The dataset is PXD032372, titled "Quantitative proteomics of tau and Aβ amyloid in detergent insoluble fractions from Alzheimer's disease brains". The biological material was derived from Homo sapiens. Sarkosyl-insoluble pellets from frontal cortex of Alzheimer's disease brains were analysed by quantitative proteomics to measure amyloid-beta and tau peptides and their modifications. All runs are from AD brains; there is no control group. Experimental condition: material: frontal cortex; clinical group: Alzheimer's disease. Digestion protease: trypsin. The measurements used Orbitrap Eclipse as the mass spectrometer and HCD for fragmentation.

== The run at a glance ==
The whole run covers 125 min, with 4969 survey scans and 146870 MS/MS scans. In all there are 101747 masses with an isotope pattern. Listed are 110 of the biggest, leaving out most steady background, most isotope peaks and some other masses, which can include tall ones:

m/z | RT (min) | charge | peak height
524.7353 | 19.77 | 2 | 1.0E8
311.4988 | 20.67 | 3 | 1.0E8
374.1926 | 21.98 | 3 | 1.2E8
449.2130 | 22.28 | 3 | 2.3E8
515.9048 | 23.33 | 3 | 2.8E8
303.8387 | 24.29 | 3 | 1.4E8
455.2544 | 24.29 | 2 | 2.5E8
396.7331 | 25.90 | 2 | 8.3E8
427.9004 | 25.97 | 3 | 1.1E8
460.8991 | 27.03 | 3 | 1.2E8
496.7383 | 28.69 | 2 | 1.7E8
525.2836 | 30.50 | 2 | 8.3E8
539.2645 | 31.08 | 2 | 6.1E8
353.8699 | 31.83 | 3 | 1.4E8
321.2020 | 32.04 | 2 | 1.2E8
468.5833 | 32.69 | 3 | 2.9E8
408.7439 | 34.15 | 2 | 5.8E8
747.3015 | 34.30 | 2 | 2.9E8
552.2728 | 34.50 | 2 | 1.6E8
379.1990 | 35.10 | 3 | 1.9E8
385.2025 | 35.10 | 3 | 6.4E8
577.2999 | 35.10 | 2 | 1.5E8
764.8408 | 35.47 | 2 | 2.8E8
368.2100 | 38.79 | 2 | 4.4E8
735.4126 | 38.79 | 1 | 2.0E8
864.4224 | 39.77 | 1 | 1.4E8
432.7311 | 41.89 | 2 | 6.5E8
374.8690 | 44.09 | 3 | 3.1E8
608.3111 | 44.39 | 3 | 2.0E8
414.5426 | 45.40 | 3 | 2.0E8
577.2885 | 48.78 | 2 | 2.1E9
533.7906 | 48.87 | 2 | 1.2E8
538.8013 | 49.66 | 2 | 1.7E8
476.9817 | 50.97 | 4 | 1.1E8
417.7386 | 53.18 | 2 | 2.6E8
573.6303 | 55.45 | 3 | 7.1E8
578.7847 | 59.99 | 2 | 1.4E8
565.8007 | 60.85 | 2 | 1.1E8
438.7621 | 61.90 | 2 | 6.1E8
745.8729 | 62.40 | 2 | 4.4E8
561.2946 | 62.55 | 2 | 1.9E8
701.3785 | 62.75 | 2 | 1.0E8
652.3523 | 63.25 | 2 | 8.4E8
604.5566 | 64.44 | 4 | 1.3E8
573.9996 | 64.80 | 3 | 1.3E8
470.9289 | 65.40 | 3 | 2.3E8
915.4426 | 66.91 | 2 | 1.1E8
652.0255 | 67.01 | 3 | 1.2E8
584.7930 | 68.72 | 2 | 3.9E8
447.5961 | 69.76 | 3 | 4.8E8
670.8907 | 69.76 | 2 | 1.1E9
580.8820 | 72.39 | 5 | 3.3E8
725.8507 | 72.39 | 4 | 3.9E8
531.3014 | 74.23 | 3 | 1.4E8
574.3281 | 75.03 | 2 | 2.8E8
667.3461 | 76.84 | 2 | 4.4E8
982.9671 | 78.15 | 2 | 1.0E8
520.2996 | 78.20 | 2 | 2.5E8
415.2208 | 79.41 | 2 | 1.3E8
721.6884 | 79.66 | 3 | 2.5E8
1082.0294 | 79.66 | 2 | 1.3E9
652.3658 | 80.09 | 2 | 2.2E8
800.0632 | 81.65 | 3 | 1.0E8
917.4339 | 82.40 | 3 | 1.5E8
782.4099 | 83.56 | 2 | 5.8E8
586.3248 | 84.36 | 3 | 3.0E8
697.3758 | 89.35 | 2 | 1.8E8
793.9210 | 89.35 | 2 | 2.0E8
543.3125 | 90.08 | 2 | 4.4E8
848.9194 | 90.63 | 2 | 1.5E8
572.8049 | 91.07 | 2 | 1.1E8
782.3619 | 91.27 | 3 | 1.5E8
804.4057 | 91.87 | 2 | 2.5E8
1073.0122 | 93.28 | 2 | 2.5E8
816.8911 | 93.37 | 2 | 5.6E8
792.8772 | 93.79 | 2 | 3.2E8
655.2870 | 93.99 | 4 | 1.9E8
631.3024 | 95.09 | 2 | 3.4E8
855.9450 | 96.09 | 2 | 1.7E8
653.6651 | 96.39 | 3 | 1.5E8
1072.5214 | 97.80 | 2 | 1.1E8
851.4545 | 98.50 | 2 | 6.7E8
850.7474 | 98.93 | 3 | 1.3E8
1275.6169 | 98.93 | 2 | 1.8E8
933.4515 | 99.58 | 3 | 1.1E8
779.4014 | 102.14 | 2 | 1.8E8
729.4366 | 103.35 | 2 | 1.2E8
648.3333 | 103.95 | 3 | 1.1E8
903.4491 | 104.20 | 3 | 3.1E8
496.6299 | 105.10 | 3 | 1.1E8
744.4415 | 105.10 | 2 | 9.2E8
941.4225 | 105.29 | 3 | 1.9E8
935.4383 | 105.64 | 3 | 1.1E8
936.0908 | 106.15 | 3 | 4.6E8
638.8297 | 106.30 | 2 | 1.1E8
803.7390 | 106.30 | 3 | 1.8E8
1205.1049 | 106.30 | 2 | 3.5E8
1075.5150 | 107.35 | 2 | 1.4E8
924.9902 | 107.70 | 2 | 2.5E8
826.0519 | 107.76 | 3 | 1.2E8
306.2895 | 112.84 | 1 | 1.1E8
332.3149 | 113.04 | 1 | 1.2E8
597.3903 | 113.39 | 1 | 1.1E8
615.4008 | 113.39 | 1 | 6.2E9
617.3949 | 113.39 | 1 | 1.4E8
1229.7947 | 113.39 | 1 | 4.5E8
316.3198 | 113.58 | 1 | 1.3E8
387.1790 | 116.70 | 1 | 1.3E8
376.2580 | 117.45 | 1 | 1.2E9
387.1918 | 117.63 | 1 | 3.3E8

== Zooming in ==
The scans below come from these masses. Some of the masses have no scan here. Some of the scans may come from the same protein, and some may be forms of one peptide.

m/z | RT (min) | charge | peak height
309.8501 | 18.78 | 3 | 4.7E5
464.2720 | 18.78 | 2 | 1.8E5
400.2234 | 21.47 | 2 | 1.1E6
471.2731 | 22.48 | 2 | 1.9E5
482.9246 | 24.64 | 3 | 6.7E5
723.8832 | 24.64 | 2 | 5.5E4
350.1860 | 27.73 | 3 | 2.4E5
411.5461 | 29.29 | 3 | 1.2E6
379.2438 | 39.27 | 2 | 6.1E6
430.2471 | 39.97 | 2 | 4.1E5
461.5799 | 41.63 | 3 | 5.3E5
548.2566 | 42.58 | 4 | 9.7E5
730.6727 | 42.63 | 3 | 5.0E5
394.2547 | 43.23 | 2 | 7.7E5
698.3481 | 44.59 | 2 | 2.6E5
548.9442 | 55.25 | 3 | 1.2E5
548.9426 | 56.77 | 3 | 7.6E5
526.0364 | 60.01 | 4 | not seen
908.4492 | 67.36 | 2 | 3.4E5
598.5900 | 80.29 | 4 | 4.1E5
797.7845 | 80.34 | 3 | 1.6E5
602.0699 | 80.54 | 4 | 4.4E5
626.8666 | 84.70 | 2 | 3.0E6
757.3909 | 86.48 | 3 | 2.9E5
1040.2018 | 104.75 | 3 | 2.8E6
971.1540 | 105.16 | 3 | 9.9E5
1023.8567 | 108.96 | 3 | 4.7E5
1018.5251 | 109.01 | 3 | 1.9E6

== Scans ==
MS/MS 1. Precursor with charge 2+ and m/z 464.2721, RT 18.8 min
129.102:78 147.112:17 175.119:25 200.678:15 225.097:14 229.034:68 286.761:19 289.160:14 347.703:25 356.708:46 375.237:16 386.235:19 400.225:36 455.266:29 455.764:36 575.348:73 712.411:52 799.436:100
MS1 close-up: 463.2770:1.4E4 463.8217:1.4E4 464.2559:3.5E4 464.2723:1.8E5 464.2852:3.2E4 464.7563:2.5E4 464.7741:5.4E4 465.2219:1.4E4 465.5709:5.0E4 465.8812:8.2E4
What each peak is: y1 +R = 175.119; y3 +SI = 375.237; y5 +SL = 575.348; y6 +H = 712.411; y6++ = 356.708; y7 +S = 799.436; y7++ = 400.225; y6-H2O++ = 347.703; precursor-H2O++ = 455.266; precursor-NH3++ = 455.764; int. SH = 225.097
Leading candidate: KSHSLSIR
Reliability: 99%
Source protein: WD repeat-containing protein 37 (WDR37, Q9Y2I8)

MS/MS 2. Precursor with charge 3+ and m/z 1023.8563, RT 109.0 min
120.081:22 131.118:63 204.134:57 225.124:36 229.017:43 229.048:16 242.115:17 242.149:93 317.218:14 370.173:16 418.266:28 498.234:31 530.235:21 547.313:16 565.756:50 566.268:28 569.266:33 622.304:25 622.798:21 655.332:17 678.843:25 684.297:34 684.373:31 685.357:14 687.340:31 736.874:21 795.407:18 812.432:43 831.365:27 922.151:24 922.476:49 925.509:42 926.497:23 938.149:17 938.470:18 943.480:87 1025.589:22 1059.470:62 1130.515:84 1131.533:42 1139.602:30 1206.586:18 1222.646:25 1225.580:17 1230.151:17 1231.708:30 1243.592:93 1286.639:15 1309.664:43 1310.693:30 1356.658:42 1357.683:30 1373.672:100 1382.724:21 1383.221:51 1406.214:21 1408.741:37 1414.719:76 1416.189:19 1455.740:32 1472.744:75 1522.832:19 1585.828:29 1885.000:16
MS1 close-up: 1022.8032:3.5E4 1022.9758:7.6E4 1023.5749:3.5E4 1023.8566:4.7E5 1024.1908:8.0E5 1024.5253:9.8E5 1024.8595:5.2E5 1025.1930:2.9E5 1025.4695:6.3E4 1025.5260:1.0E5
What each peak is: y2 +GK = 204.134; y3 +I = 317.218; y4 +T = 418.266; y5 +E = 547.313; y6 +H = 684.373; y7 +Q = 812.432; y8 +I = 925.509; y10 +DV = 1139.602; y11 +M[+15.9949] = 1286.639; y12 +S = 1373.672; y12++ = 687.340; y13 +V = 1472.744; y13++ = 736.874; y14 +I = 1585.828; y26++ = 1414.719; y26+++ = 943.480; b2 +IQ = 242.149; y7-NH3 = 795.407; y11-CH4SO = 1222.646; y12-NH3 = 1356.658; y13-CH4SO = 1408.741; y25-NH3++ = 1357.683; y26-NH3++ = 1406.214; b2-NH3 = 225.124; int. PGS = 242.115; int. QPGS = 370.173; int. PGSQQ = 498.234; int. PGSQQA = 569.266; imm(F) = 120.081
Leading candidate: IQPGSQQADFLDALIVSM[+15.9949]DVIQHETIGK
Reliability: 99%
Source protein: X-ray repair cross-complementing protein 5 (XRCC5, P13010)

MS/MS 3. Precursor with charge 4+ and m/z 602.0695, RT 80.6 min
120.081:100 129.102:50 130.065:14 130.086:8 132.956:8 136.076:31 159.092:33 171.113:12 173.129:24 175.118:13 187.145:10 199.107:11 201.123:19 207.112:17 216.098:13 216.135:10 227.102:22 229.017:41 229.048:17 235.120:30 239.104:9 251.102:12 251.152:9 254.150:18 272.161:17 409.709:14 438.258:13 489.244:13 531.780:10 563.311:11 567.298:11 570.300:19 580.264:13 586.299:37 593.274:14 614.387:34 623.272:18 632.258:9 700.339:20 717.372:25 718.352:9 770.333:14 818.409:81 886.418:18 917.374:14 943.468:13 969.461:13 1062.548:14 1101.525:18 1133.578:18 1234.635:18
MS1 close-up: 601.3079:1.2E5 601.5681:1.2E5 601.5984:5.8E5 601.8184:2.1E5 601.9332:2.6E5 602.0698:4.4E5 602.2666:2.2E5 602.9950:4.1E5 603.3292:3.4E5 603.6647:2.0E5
What each peak is: y5 = 614.387; y9 = 1062.548; y9++ = 531.780; y10 +A = 1133.578; y10++ = 567.298; y11 +T = 1234.635; b5 = 570.300; b6 +F = 717.372; b8 +PE = 943.468; y1-H2O = 129.102; y1-NH3 = 130.086; b2-H2O++ = 120.081; b6-NH3 = 700.339
Leading candidate: KQQQGFPEILTAGDFEPLKEK with an M+2 precursor
Reliability: 90%
Source protein: Myocardin-related transcription factor B (MRTFB, Q9ULH7)

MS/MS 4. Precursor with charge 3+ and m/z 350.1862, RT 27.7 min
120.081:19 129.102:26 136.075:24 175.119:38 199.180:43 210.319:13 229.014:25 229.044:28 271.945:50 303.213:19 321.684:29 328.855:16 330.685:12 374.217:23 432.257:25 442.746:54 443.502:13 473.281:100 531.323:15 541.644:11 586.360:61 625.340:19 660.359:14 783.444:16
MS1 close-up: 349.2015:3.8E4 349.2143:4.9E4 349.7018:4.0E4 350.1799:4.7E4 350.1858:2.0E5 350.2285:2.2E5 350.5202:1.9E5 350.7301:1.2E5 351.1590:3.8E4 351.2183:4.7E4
What each peak is: y1 +R = 175.119; y2 +K = 303.213; y3 +E = 432.257; y4 +V = 531.323; y5 +E = 660.359; y5++ = 330.685; y5-H2O++ = 321.684; y7-NH3++ = 442.746; precursor-CH4SO+++ = 328.855
Leading candidate: M[+15.9949]QLEVEKR
Reliability: 99%
Source protein: Myocardin-related transcription factor B (MRTFB, Q9ULH7)

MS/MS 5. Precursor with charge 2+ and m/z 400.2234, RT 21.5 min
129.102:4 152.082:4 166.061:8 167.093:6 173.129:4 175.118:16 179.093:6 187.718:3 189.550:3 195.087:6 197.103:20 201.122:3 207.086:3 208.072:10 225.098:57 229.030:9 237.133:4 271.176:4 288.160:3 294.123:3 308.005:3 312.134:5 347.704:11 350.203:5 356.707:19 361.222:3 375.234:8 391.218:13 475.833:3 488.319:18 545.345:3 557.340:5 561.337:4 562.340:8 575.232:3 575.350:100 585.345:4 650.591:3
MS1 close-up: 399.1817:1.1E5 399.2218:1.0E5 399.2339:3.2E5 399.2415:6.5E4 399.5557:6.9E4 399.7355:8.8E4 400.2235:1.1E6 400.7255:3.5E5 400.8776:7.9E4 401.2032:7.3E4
Against scan 1, this peptide measures about 128.10 Da lighter. The peaks in common include that scan's y1, y3, y5 and y6++.
What each peak is: y1 +R = 175.118; y3 +SI = 375.234; y4 +L = 488.319; y5 +S = 575.350; y6++ +H = 356.707; b2 +SH = 225.098; y2-NH3 = 271.176; y5-H2O = 557.340; y6-H2O++ = 347.704; b2-H2O = 207.086; b3-H2O = 294.123; a2 = 197.103; precursor-H2O++ = 391.218; int. SL-CO = 173.129; int. SL = 201.122
Leading candidate: SHSLSIR
Reliability: 99%
Source protein: WD repeat-containing protein 37 (WDR37, Q9Y2I8)

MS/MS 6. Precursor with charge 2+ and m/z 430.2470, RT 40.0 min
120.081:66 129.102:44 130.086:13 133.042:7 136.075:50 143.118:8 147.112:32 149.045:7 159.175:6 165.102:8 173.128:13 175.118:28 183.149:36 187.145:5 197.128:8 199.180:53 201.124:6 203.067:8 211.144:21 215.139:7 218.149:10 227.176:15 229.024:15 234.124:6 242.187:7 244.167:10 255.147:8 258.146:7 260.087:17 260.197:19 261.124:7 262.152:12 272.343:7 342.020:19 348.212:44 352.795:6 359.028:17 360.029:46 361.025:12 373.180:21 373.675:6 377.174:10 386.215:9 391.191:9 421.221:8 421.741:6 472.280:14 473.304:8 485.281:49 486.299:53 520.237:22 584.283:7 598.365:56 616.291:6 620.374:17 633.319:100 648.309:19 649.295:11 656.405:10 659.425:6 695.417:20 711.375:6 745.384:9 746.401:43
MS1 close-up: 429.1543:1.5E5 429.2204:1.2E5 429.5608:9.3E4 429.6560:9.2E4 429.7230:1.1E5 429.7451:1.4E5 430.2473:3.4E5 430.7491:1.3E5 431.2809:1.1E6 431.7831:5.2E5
What each peak is: y1 +R = 175.118; y2 +S = 262.152; y3 +E = 391.191; y4 +E = 520.237; y5 +L = 633.319; y6 +L = 746.401; b2 +IL = 227.176; y3-H2O = 373.180; y5-NH3 = 616.291; a2 = 199.180; precursor-NH3++ = 421.741
Leading candidate: ILLEESR
Reliability: 98%
Source protein: RB1-inducible coiled-coil protein 1 (RB1CC1, Q8TDY2) (or a close relative)

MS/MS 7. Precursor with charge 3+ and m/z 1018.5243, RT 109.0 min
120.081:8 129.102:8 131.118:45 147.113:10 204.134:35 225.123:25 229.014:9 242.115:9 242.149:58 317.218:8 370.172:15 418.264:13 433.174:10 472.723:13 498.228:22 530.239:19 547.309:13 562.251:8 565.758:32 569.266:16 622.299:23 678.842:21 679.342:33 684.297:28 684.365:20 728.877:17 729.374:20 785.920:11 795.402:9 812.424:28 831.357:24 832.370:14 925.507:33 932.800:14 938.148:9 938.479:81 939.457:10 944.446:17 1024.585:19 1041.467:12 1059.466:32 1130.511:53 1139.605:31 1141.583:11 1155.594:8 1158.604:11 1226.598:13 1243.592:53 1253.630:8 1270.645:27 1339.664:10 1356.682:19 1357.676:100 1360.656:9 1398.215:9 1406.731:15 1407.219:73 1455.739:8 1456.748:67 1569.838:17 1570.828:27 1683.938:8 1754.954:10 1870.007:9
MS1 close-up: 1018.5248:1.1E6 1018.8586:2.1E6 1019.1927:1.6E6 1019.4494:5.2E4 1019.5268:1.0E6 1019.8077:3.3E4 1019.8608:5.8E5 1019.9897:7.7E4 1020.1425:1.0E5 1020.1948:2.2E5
Against scan 2, the neutral mass is about 16.00 Da lighter. Shared peaks include that scan's y2, y3, y4, y5, y6, y7, y8 and y10. Moved by the same mass, divided by the ion's charge: scan 2's y11 to 1270.645, y12 to 1357.676, y12++ to 679.342, y13 to 1456.748, y13++ to 728.877.
What each peak is: y1 +K = 147.113; y2 +G = 204.134; y3 +I = 317.218; y4 +T = 418.264; y5 +E = 547.309; y6 +H = 684.365; y7 +Q = 812.424; y8 +I = 925.507; y9 +V = 1024.585; y10 +D = 1139.605; y11 +M = 1270.645; y12 +S = 1357.676; y12++ = 679.342; y13 +V = 1456.748; y13++ = 728.877; y14 +I = 1569.838; y26+++ = 938.148; b2 +IQ = 242.149; y1-H2O = 129.102; y7-NH3 = 795.402; y11-NH3 = 1253.630; y12-H2O = 1339.664; y26-NH3++ = 1398.215; b2-NH3 = 225.123; b25-NH3++ = 1360.656; int. PGS = 242.115; int. QPGS = 370.172; int. VSMD = 433.174; int. PGSQQ = 498.228; int. PGSQQA = 569.266; imm(F) = 120.081; y13++ isotope = 729.374
Leading candidate: IQPGSQQADFLDALIVSMDVIQHETIGK
Reliability: 99%
Source protein: X-ray repair cross-complementing protein 5 (XRCC5, P13010)

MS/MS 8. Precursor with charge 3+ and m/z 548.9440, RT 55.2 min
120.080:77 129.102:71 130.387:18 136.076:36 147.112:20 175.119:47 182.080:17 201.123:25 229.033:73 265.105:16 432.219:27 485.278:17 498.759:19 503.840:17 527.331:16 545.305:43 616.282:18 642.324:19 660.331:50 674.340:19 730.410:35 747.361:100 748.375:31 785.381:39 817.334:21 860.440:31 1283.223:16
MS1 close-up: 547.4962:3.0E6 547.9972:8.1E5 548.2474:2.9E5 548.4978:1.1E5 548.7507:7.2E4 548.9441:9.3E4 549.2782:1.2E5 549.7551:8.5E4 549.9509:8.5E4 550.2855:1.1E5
What each peak is: y1 +R = 175.119; y3 +EQ = 432.219; y4 +L = 545.305; y5 +D = 660.331; y6 +S = 747.361; y7 +L = 860.440; b7 = 785.381; y5-H2O = 642.324
Leading candidate: NKDLEGQLSDLEQR
Reliability: 90%
Source protein: Homer protein homolog 1 (HOMER1, Q86YM7)

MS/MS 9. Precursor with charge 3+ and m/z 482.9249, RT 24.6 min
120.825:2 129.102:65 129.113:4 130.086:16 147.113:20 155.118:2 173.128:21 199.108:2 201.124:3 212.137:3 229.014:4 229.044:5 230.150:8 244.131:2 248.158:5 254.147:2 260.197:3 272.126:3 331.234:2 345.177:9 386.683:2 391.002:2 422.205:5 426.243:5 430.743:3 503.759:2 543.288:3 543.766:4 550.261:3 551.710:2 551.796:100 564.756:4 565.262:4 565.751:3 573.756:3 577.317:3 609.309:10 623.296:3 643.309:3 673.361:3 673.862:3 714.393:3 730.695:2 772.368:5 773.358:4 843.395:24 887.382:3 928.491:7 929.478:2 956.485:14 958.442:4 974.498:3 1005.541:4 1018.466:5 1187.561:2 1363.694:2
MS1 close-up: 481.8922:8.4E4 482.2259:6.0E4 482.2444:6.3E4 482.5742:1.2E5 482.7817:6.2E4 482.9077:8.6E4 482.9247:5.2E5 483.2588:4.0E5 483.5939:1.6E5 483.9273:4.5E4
What each peak is: y1 +K = 147.113; y2 +I = 260.197; y3 +A = 331.234; y8 = 1005.541; y9++ +P = 551.796; y10++ +D = 609.309; y11++ +K = 673.361; b2 +TK = 230.150; b3 +D = 345.177; b10 = 1187.561; y1-H2O = 129.102; y1-NH3 = 130.086; y9-NH3++ = 543.288; b2-H2O = 212.137; b9-NH3++ = 550.261; int. KD = 244.131; int. PPRYEE = 772.368; imm(R) = 129.113; y11++ isotope = 673.862
Leading candidate: TKDPPRYEEAIK
Reliability: 99%
Source protein: Myocardin-related transcription factor B (MRTFB, Q9ULH7)

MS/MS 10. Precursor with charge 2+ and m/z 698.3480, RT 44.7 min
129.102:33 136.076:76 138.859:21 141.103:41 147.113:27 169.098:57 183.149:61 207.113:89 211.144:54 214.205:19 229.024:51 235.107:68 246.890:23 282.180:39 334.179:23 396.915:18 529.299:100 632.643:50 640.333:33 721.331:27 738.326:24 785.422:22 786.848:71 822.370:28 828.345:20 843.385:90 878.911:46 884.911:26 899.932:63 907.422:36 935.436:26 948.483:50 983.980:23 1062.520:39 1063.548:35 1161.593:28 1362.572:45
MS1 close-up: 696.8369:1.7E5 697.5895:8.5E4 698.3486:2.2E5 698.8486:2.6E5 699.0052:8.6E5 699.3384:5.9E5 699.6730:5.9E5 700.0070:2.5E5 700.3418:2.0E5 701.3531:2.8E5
What each peak is: y1 +K = 147.113; y5 = 529.299; y7 +QQ = 785.422; y8 +Y = 948.483; y9 +N = 1062.520; y10 +V = 1161.593; b2 +AY = 235.107; b3 +V = 334.179; y1-H2O = 129.102; y6-NH3 = 640.333; b6-H2O = 721.331; a2 = 207.113; imm(Y) = 136.076
Leading candidate: AYVNYQQPVDAK
Reliability: 99%
Source protein: Polyadenylate-binding protein 1-like 2 (PABPC1L2A, Q5JQF8)

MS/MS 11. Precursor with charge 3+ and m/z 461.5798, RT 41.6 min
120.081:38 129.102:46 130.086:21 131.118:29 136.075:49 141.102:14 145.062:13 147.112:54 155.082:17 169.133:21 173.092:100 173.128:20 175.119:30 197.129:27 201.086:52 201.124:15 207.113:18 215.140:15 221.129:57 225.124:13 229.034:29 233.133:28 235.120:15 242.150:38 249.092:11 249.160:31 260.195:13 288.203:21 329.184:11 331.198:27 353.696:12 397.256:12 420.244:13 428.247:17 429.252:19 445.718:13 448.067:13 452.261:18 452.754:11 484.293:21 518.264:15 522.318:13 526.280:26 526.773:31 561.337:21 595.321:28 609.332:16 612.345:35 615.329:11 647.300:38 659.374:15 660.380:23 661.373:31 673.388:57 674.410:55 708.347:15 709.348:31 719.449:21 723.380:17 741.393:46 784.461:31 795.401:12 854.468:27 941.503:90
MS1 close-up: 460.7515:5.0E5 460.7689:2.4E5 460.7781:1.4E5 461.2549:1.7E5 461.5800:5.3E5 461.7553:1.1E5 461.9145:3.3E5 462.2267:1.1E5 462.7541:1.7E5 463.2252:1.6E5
What each peak is: y1 +K = 147.112; y2 +L = 260.195; y3 +H = 397.256; y4 +S = 484.293; y5 +Q = 612.345; y6 +E = 741.393; y7 +L = 854.468; y8 +S = 941.503; b2 +AE = 201.086; y1-H2O = 129.102; y1-NH3 = 130.086; y5-NH3 = 595.321; y6-H2O = 723.380; y9-H2O++ = 526.280; y9-NH3++ = 526.773; a2 = 173.092; int. LQS = 329.184
Leading candidate: AELQSLEQSHLK
Reliability: 99%
Source protein: RB1-inducible coiled-coil protein 1 (RB1CC1, Q8TDY2)

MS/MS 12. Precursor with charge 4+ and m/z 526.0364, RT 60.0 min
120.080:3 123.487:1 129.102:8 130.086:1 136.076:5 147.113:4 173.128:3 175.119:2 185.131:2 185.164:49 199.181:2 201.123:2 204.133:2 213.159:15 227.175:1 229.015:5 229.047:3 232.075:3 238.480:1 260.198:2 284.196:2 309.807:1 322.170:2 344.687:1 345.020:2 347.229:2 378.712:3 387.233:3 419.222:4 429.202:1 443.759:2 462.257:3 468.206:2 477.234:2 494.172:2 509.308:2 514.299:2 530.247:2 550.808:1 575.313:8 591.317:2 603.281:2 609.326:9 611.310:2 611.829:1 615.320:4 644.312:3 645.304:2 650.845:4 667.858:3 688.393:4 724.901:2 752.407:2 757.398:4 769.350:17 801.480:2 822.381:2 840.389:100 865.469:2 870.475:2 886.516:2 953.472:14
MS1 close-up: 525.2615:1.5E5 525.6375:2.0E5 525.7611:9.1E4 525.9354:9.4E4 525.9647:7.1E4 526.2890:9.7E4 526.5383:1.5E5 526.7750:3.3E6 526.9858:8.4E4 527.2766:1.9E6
What each peak is: y1 +K = 147.113; y8 = 886.516; y8++ = 443.759; y11++ +EVD = 615.320; y12++ +A = 650.845; b5 = 591.317; b6++ +P = 344.687; b10++ = 550.808; y1-H2O = 129.102; y1-NH3 = 130.086; y2-NH3 = 201.123; imm(Y) = 136.076
Leading candidate: YGKLEPLAEVDLRPQSSAK
Reliability: 90%
Source protein: Tubulin-specific chaperone cofactor E-like protein (TBCEL, Q5QJ74)
Probable second peptide in the scan: VIAC[+57.0215]FDSLK [z=2] - b2 = 213.159; y2 = 260.198; b3 = 284.196; y3 = 347.229; y4 = 462.257; y5 = 609.326; y6 = 769.350; y7 = 840.389; y8 = 953.472

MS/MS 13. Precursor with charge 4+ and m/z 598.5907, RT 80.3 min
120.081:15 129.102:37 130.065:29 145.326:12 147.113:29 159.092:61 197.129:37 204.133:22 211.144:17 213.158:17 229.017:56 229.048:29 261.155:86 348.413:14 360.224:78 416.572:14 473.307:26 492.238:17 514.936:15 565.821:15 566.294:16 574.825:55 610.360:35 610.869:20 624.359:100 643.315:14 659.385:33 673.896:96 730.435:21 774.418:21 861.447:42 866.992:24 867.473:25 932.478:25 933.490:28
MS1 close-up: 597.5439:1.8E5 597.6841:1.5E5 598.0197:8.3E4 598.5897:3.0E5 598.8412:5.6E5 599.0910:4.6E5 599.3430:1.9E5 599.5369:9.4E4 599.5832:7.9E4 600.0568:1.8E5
What each peak is: y1 +K = 147.113; y2 +G = 204.133; y3 +G = 261.155; y4 +V = 360.224; y5 +L = 473.307; y6 +W = 659.385; y7 +D = 774.418; y8 +S = 861.447; y9 +A = 932.478; b2 +VP = 197.129; b11++ = 574.825; b12++ +V = 624.359; b12+++ = 416.572; b13++ +V = 673.896; b14++ +I = 730.435; b17++ +ASD = 866.992; y1-H2O = 129.102; b11-H2O++ = 565.821; int. PL = 211.144; int. VI = 213.158; imm(W) = 159.092
Leading candidate: VPLTSLKSHQGVVIASDWLVGGK
Reliability: 99%
Source protein: WD repeat-containing protein 37 (WDR37, Q9Y2I8)

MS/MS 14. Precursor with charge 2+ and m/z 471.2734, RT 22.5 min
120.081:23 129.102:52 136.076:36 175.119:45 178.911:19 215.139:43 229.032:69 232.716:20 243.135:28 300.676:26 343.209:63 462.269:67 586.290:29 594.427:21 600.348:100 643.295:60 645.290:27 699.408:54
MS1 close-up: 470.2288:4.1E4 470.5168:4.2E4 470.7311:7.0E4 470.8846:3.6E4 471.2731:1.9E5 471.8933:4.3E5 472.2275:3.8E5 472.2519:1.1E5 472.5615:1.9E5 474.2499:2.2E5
What each peak is: y1 +R = 175.119; y3 +PA = 343.209; y5 +KE = 600.348; y5++ = 300.676; y6 +V = 699.408; b2 +EL = 243.135; a2 = 215.139; precursor-H2O++ = 462.269
Leading candidate: ELVKEPAR
Reliability: 98%
Source protein: Nuclear mitotic apparatus protein 1 (NUMA1, Q14980)

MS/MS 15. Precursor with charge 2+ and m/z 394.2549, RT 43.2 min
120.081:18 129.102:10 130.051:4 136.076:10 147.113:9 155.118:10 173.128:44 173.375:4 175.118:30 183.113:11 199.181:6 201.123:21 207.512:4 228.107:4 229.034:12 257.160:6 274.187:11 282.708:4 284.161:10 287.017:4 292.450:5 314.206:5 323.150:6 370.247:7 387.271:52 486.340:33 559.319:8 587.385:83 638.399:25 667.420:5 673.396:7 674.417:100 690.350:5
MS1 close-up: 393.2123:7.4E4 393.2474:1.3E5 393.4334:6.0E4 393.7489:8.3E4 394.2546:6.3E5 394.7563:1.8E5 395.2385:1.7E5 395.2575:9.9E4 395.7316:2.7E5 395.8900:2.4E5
What each peak is: y1 +R = 175.118; y2 +V = 274.187; y3 +L = 387.271; y4 +V = 486.340; y5 +T = 587.385; y6 +S = 674.417; b2 +LS = 201.123; y2-NH3 = 257.160; y3-NH3 = 370.247; b2-H2O = 183.113; b3-H2O = 284.161; a2 = 173.128; int. TVL = 314.206
Leading candidate: LSTVLVR
Reliability: 99%
Source protein: Rho guanine nucleotide exchange factor 12 (ARHGEF12, Q9NZN5)

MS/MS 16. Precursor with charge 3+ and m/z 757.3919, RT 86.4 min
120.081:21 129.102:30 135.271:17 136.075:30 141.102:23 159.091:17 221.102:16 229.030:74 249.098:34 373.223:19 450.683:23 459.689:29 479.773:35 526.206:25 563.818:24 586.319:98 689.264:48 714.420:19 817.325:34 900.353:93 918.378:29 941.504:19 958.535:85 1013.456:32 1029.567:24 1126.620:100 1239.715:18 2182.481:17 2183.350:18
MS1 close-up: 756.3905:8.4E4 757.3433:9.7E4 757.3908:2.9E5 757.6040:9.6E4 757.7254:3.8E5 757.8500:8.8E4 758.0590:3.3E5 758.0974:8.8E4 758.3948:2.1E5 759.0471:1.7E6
What each peak is: y5 = 586.319; y6 +K = 714.420; y8 +PF = 958.535; y8++ = 479.773; y9 +A = 1029.567; y10 +P = 1126.620; y10++ = 563.818; y11 +L = 1239.715; b2 +[-17.0265]-QH = 249.098; b4 +YN = 526.206; b5 +Y = 689.264; b6 +Q = 817.325; b7 +T = 918.378; b7++ = 459.689; y1-H2O = 129.102; y8-NH3 = 941.504; b7-H2O = 900.353; b7-H2O++ = 450.683; b8-H2O = 1013.456; a2 = 221.102; int. PFK = 373.223; imm(F) = 120.081; imm(Y) = 136.075
Leading candidate: [-17.0265]-QHYNYQTILPAPFKPLNDK
Reliability: 99%
Source protein: Myocardin-related transcription factor B (MRTFB, Q9ULH7)

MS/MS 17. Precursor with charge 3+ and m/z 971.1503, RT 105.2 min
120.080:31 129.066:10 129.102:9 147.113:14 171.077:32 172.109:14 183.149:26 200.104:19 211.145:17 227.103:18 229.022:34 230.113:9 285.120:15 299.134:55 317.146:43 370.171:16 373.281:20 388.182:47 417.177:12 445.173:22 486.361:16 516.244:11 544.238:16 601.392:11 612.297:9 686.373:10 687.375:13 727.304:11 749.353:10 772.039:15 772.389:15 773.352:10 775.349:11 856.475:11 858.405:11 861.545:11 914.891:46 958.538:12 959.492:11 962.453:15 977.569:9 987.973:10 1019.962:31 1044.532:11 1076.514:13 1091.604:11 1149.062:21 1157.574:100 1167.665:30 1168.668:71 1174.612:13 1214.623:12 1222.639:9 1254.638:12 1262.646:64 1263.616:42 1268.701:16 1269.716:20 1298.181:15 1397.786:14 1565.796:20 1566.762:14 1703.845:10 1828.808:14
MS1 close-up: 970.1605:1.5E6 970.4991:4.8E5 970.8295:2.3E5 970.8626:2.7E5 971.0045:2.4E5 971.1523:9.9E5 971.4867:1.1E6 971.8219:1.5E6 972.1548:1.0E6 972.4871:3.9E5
What each peak is: y1 +K = 147.113; y3 +LI = 373.281; y4 +I = 486.361; y5 +D = 601.392; y7 +LF = 861.545; y9 +DD = 1091.604; y10 +M = 1222.639; y13 +SQQ = 1565.796; y17++ = 987.973; y18++ +I = 1044.532; y20++ +PE = 1157.574; y22++ +PL = 1262.646; y23++ +A = 1298.181; b3 +STQ = 317.146; b4 +A = 388.182; y1-H2O = 129.102; y20-NH3++ = 1149.062; b2-H2O = 171.077; b3-H2O = 299.134; b4-H2O = 370.171; b15-H2O++ = 772.389; int. QA-CO = 172.109; int. PL-CO = 183.149; int. QA = 200.104; int. PL = 211.145; int. PE = 227.103; int. TQ = 230.113; int. PEISNA = 612.297; imm(F) = 120.080
Leading candidate: STQAPLPEISNAHSQQMDDLFDILIK
Reliability: 99%
Source protein: Myocardin-related transcription factor B (MRTFB, Q9ULH7)

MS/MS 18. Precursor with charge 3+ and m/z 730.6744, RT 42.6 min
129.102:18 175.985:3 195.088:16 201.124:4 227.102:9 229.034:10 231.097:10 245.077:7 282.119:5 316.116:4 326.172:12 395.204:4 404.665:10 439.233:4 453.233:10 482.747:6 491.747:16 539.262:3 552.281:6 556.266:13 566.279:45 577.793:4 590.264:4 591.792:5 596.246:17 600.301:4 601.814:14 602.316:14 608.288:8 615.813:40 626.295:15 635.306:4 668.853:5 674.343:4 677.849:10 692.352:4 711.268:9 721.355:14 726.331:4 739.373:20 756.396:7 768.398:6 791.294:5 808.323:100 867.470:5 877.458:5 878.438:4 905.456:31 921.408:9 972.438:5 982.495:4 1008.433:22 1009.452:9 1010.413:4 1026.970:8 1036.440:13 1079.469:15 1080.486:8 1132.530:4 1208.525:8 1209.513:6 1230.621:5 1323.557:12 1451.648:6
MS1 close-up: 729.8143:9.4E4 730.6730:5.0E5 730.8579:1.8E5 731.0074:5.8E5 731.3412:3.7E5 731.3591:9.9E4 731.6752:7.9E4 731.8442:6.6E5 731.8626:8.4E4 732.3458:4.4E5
What each peak is: y5 = 596.246; y6 +D = 711.268; y7 +P = 808.323; y7++ = 404.665; y8 +L = 921.408; y9 +S = 1008.433; y10 +A = 1079.469; y11 +E = 1208.525; y12 +D = 1323.557; y13 +K = 1451.648; y13++ = 726.331; y20++ = 1026.970; b2 +HG = 195.088; b3 +S = 282.119; b4 +L = 395.204; b6 +GS = 539.262; b7 +S = 626.295; b8 +I = 739.373; b9 +K = 867.470; b10 +D = 982.495; b10++ = 491.747; b11++ +E = 556.266; b12++ +A = 591.792; b13++ +S = 635.306; y7-NH3 = 791.294; b7-H2O = 608.288; b8-H2O = 721.355; b10-H2O++ = 482.747; int. SL = 201.124; int. DE = 245.077; int. DEA = 316.116; int. LPD = 326.172
Leading candidate: HGSLGSSIKDEASLPDC[+57.0215]SSSR
Reliability: 99%
Source protein: Myocardin-related transcription factor B (MRTFB, Q9ULH7)

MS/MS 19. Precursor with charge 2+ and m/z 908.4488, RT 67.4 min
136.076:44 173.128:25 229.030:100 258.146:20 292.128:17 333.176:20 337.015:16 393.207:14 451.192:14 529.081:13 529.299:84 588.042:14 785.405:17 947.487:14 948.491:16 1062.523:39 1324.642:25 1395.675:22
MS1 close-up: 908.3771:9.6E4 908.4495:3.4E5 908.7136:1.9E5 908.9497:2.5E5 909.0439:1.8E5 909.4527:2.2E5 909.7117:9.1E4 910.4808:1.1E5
Relative to scan 10, the neutral mass is about 420.20 Da heavier. The peaks in common include that scan's y5, y7, y8 and y9.
What each peak is: y3 +DAK = 333.176; y5 +PV = 529.299; y7 +QQ = 785.405; y8 +Y = 948.491; y9 +N = 1062.523; y11 +YV = 1324.642; y12 +A = 1395.675; b3 +SLG = 258.146; a2 = 173.128; int. YQ = 292.128; imm(Y) = 136.076
Leading candidate: SLGYAYVNYQQPVDAK
Reliability: 99%
Source protein: Polyadenylate-binding protein 1-like 2 (PABPC1L2A, Q5JQF8)

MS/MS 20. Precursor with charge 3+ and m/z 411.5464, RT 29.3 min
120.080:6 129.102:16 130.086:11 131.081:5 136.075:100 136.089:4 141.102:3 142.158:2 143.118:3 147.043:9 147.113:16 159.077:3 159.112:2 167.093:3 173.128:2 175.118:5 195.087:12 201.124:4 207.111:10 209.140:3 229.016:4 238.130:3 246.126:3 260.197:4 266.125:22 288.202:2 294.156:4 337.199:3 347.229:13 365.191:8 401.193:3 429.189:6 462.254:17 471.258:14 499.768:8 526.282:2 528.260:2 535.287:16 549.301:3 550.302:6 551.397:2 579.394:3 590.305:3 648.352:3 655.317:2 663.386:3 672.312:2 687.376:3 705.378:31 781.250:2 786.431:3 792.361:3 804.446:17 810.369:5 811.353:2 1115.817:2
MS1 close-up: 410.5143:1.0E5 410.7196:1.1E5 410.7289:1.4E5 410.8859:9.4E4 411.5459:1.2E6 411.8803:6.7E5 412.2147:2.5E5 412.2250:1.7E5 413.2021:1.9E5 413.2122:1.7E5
What each peak is: y1 +K = 147.113; y2 +I = 260.197; y3 +S = 347.229; y4 +N[+0.9840] = 462.254; y6 +SV = 648.352; y7 +G = 705.378; y8 +V = 804.446; y9++ +H = 471.258; y10++ +G = 499.768; y11++ +A = 535.287; b4 = 429.189; b5 +V = 528.260; b7 +GS = 672.312; y1-H2O = 129.102; y1-NH3 = 130.086; y7-H2O = 687.376; y8-H2O = 786.431; y11-H2O++ = 526.282; a2 = 207.111; a4 = 401.193; int. GH-CO = 167.093; int. SI-CO = 173.128; int. GH = 195.087; int. SI = 201.124; int. AGH = 266.125; int. GHV = 294.156; int. AGHV = 365.191; imm(Y) = 136.075
Leading candidate: YAGHVGSVN[+0.9840]SIK
Reliability: 99%
Source protein: WD repeat-containing protein 37 (WDR37, Q9Y2I8)

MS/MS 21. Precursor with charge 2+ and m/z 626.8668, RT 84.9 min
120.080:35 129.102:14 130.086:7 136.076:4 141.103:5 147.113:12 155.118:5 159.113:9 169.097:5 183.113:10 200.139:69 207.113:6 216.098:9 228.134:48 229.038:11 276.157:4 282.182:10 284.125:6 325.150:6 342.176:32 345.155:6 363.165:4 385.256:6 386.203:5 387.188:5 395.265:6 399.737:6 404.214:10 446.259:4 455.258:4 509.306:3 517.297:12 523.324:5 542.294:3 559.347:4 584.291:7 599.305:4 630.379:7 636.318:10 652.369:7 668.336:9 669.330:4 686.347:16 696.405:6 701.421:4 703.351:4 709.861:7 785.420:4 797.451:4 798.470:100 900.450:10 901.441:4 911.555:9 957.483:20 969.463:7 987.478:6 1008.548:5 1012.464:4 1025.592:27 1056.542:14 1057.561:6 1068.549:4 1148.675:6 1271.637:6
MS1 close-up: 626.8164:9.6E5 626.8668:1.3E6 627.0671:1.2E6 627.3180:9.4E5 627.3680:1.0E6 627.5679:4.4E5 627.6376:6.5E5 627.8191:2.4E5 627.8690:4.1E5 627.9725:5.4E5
What each peak is: y1 +K = 147.113; y2 +E = 276.157; y3 +Q = 404.214; y4 +L = 517.297; y5 +L = 630.379; y6 +A = 701.421; y7 +P = 798.470; y7++ = 399.737; y8 +I = 911.555; y9 +N = 1025.592; b2 +NI = 228.134; b3 +N = 342.176; b4 +I = 455.258; y1-H2O = 129.102; y1-NH3 = 130.086; y3-H2O = 386.203; y3-NH3 = 387.188; b3-NH3 = 325.150; a2 = 200.139; int. PA-CO = 141.103; int. PA = 169.097; int. IPA = 282.182; int. IPAL = 395.265; int. PALLQ = 523.324; int. PALLQE = 652.369
Leading candidate: NINIPALLQEK
Reliability: 99%
Source protein: WD repeat-containing protein 37 (WDR37, Q9Y2I8)

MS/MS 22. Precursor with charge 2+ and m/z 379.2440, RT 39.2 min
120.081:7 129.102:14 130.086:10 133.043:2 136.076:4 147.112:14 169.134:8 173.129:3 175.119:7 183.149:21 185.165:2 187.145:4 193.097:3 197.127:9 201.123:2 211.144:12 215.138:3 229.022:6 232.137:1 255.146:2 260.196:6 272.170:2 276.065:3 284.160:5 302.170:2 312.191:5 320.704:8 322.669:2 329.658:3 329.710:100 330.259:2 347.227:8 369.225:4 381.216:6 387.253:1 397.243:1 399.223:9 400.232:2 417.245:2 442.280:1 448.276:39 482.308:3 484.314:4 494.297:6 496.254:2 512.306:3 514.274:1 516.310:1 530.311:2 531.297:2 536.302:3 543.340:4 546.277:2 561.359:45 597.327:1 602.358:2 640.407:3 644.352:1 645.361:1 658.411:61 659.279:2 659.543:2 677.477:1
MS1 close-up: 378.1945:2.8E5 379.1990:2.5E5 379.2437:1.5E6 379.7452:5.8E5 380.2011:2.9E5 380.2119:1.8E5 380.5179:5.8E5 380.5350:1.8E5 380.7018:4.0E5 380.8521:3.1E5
What each peak is: y1 +K = 147.112; y2 +L = 260.196; y3 +S = 347.227; y4 +T = 448.276; y5 +L = 561.359; y6 +P = 658.411; y6++ = 329.710; b2 +VP = 197.127; y1-H2O = 129.102; y1-NH3 = 130.086; y6-H2O = 640.407; y6-H2O++ = 320.704; a2 = 169.134; int. SL-CO = 173.129; int. PL-CO = 183.149; int. LT-CO = 187.145; int. SL = 201.123; int. PL = 211.144; int. LT = 215.138; int. LTS-H2O = 284.160; int. LTS = 302.170; int. PLT = 312.191; int. PLTS = 399.223; int. PLTSL = 512.306
Leading candidate: VPLTSLK
Reliability: 99%
Source protein: WD repeat-containing protein 37 (WDR37, Q9Y2I8)

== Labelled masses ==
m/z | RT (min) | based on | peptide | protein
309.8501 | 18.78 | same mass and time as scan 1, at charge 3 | KSHSLSIR | WDR37
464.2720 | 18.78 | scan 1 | KSHSLSIR | WDR37
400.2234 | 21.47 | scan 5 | SHSLSIR | WDR37
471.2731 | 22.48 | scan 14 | ELVKEPAR | NUMA1
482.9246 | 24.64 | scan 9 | TKDPPRYEEAIK | MRTFB
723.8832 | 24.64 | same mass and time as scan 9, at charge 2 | TKDPPRYEEAIK | MRTFB
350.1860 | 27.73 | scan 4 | M[+15.9949]QLEVEKR | MRTFB
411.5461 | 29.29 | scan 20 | YAGHVGSVN[+0.9840]SIK | WDR37
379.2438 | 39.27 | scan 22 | VPLTSLK | WDR37
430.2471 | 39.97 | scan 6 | ILLEESR | RB1CC1 (or a close relative)
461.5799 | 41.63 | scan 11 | AELQSLEQSHLK | RB1CC1
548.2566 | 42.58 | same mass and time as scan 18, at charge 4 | HGSLGSSIKDEASLPDC[+57.0215]SSSR | MRTFB
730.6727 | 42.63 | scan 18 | HGSLGSSIKDEASLPDC[+57.0215]SSSR | MRTFB
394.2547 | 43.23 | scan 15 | LSTVLVR | ARHGEF12
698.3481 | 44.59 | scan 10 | AYVNYQQPVDAK | PABPC1L2A
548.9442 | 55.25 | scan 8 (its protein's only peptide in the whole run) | NKDLEGQLSDLEQR | HOMER1 (rests on one peptide)
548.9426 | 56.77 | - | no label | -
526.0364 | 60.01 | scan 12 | YGKLEPLAEVDLRPQSSAK | TBCEL
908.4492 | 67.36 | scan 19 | SLGYAYVNYQQPVDAK | PABPC1L2A
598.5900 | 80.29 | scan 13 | VPLTSLKSHQGVVIASDWLVGGK | WDR37
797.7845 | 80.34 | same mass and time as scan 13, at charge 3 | VPLTSLKSHQGVVIASDWLVGGK | WDR37
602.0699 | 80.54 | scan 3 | KQQQGFPEILTAGDFEPLKEK with an M+2 precursor | MRTFB
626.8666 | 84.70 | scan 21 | NINIPALLQEK | WDR37
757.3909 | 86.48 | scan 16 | [-17.0265]-QHYNYQTILPAPFKPLNDK | MRTFB
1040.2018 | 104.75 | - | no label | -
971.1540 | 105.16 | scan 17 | STQAPLPEISNAHSQQMDDLFDILIK | MRTFB
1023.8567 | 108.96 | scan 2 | IQPGSQQADFLDALIVSM[+15.9949]DVIQHETIGK | XRCC5
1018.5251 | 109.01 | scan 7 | IQPGSQQADFLDALIVSMDVIQHETIGK | XRCC5

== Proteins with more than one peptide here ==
- Scans 1, 5, 13, 20, 21 and 22: 6 peptides of WD repeat-containing protein 37 (WDR37, Q9Y2I8). These scans cover residues 19-26, 195-206, 272-294 and 484-494 of its 494 residues.
- Scans 3, 4, 9, 16, 17 and 18: 6 peptides of Myocardin-related transcription factor B (MRTFB, Q9ULH7). These scans cover residues 7-27, 336-354, 589-596, 620-640, 868-879 and 883-908 of its 1088 residues.
- Scans 6 and 11: 2 peptides of RB1-inducible coiled-coil protein 1 (RB1CC1, Q8TDY2). These scans cover residues 978-989 and 1076-1082 of its 1594 residues. 1 of the peptides could also come from a close relative.
- Scans 10 and 19: 2 peptides of Polyadenylate-binding protein 1-like 2 (PABPC1L2A, Q5JQF8). These scans cover residues 42-57 of its 200 residues.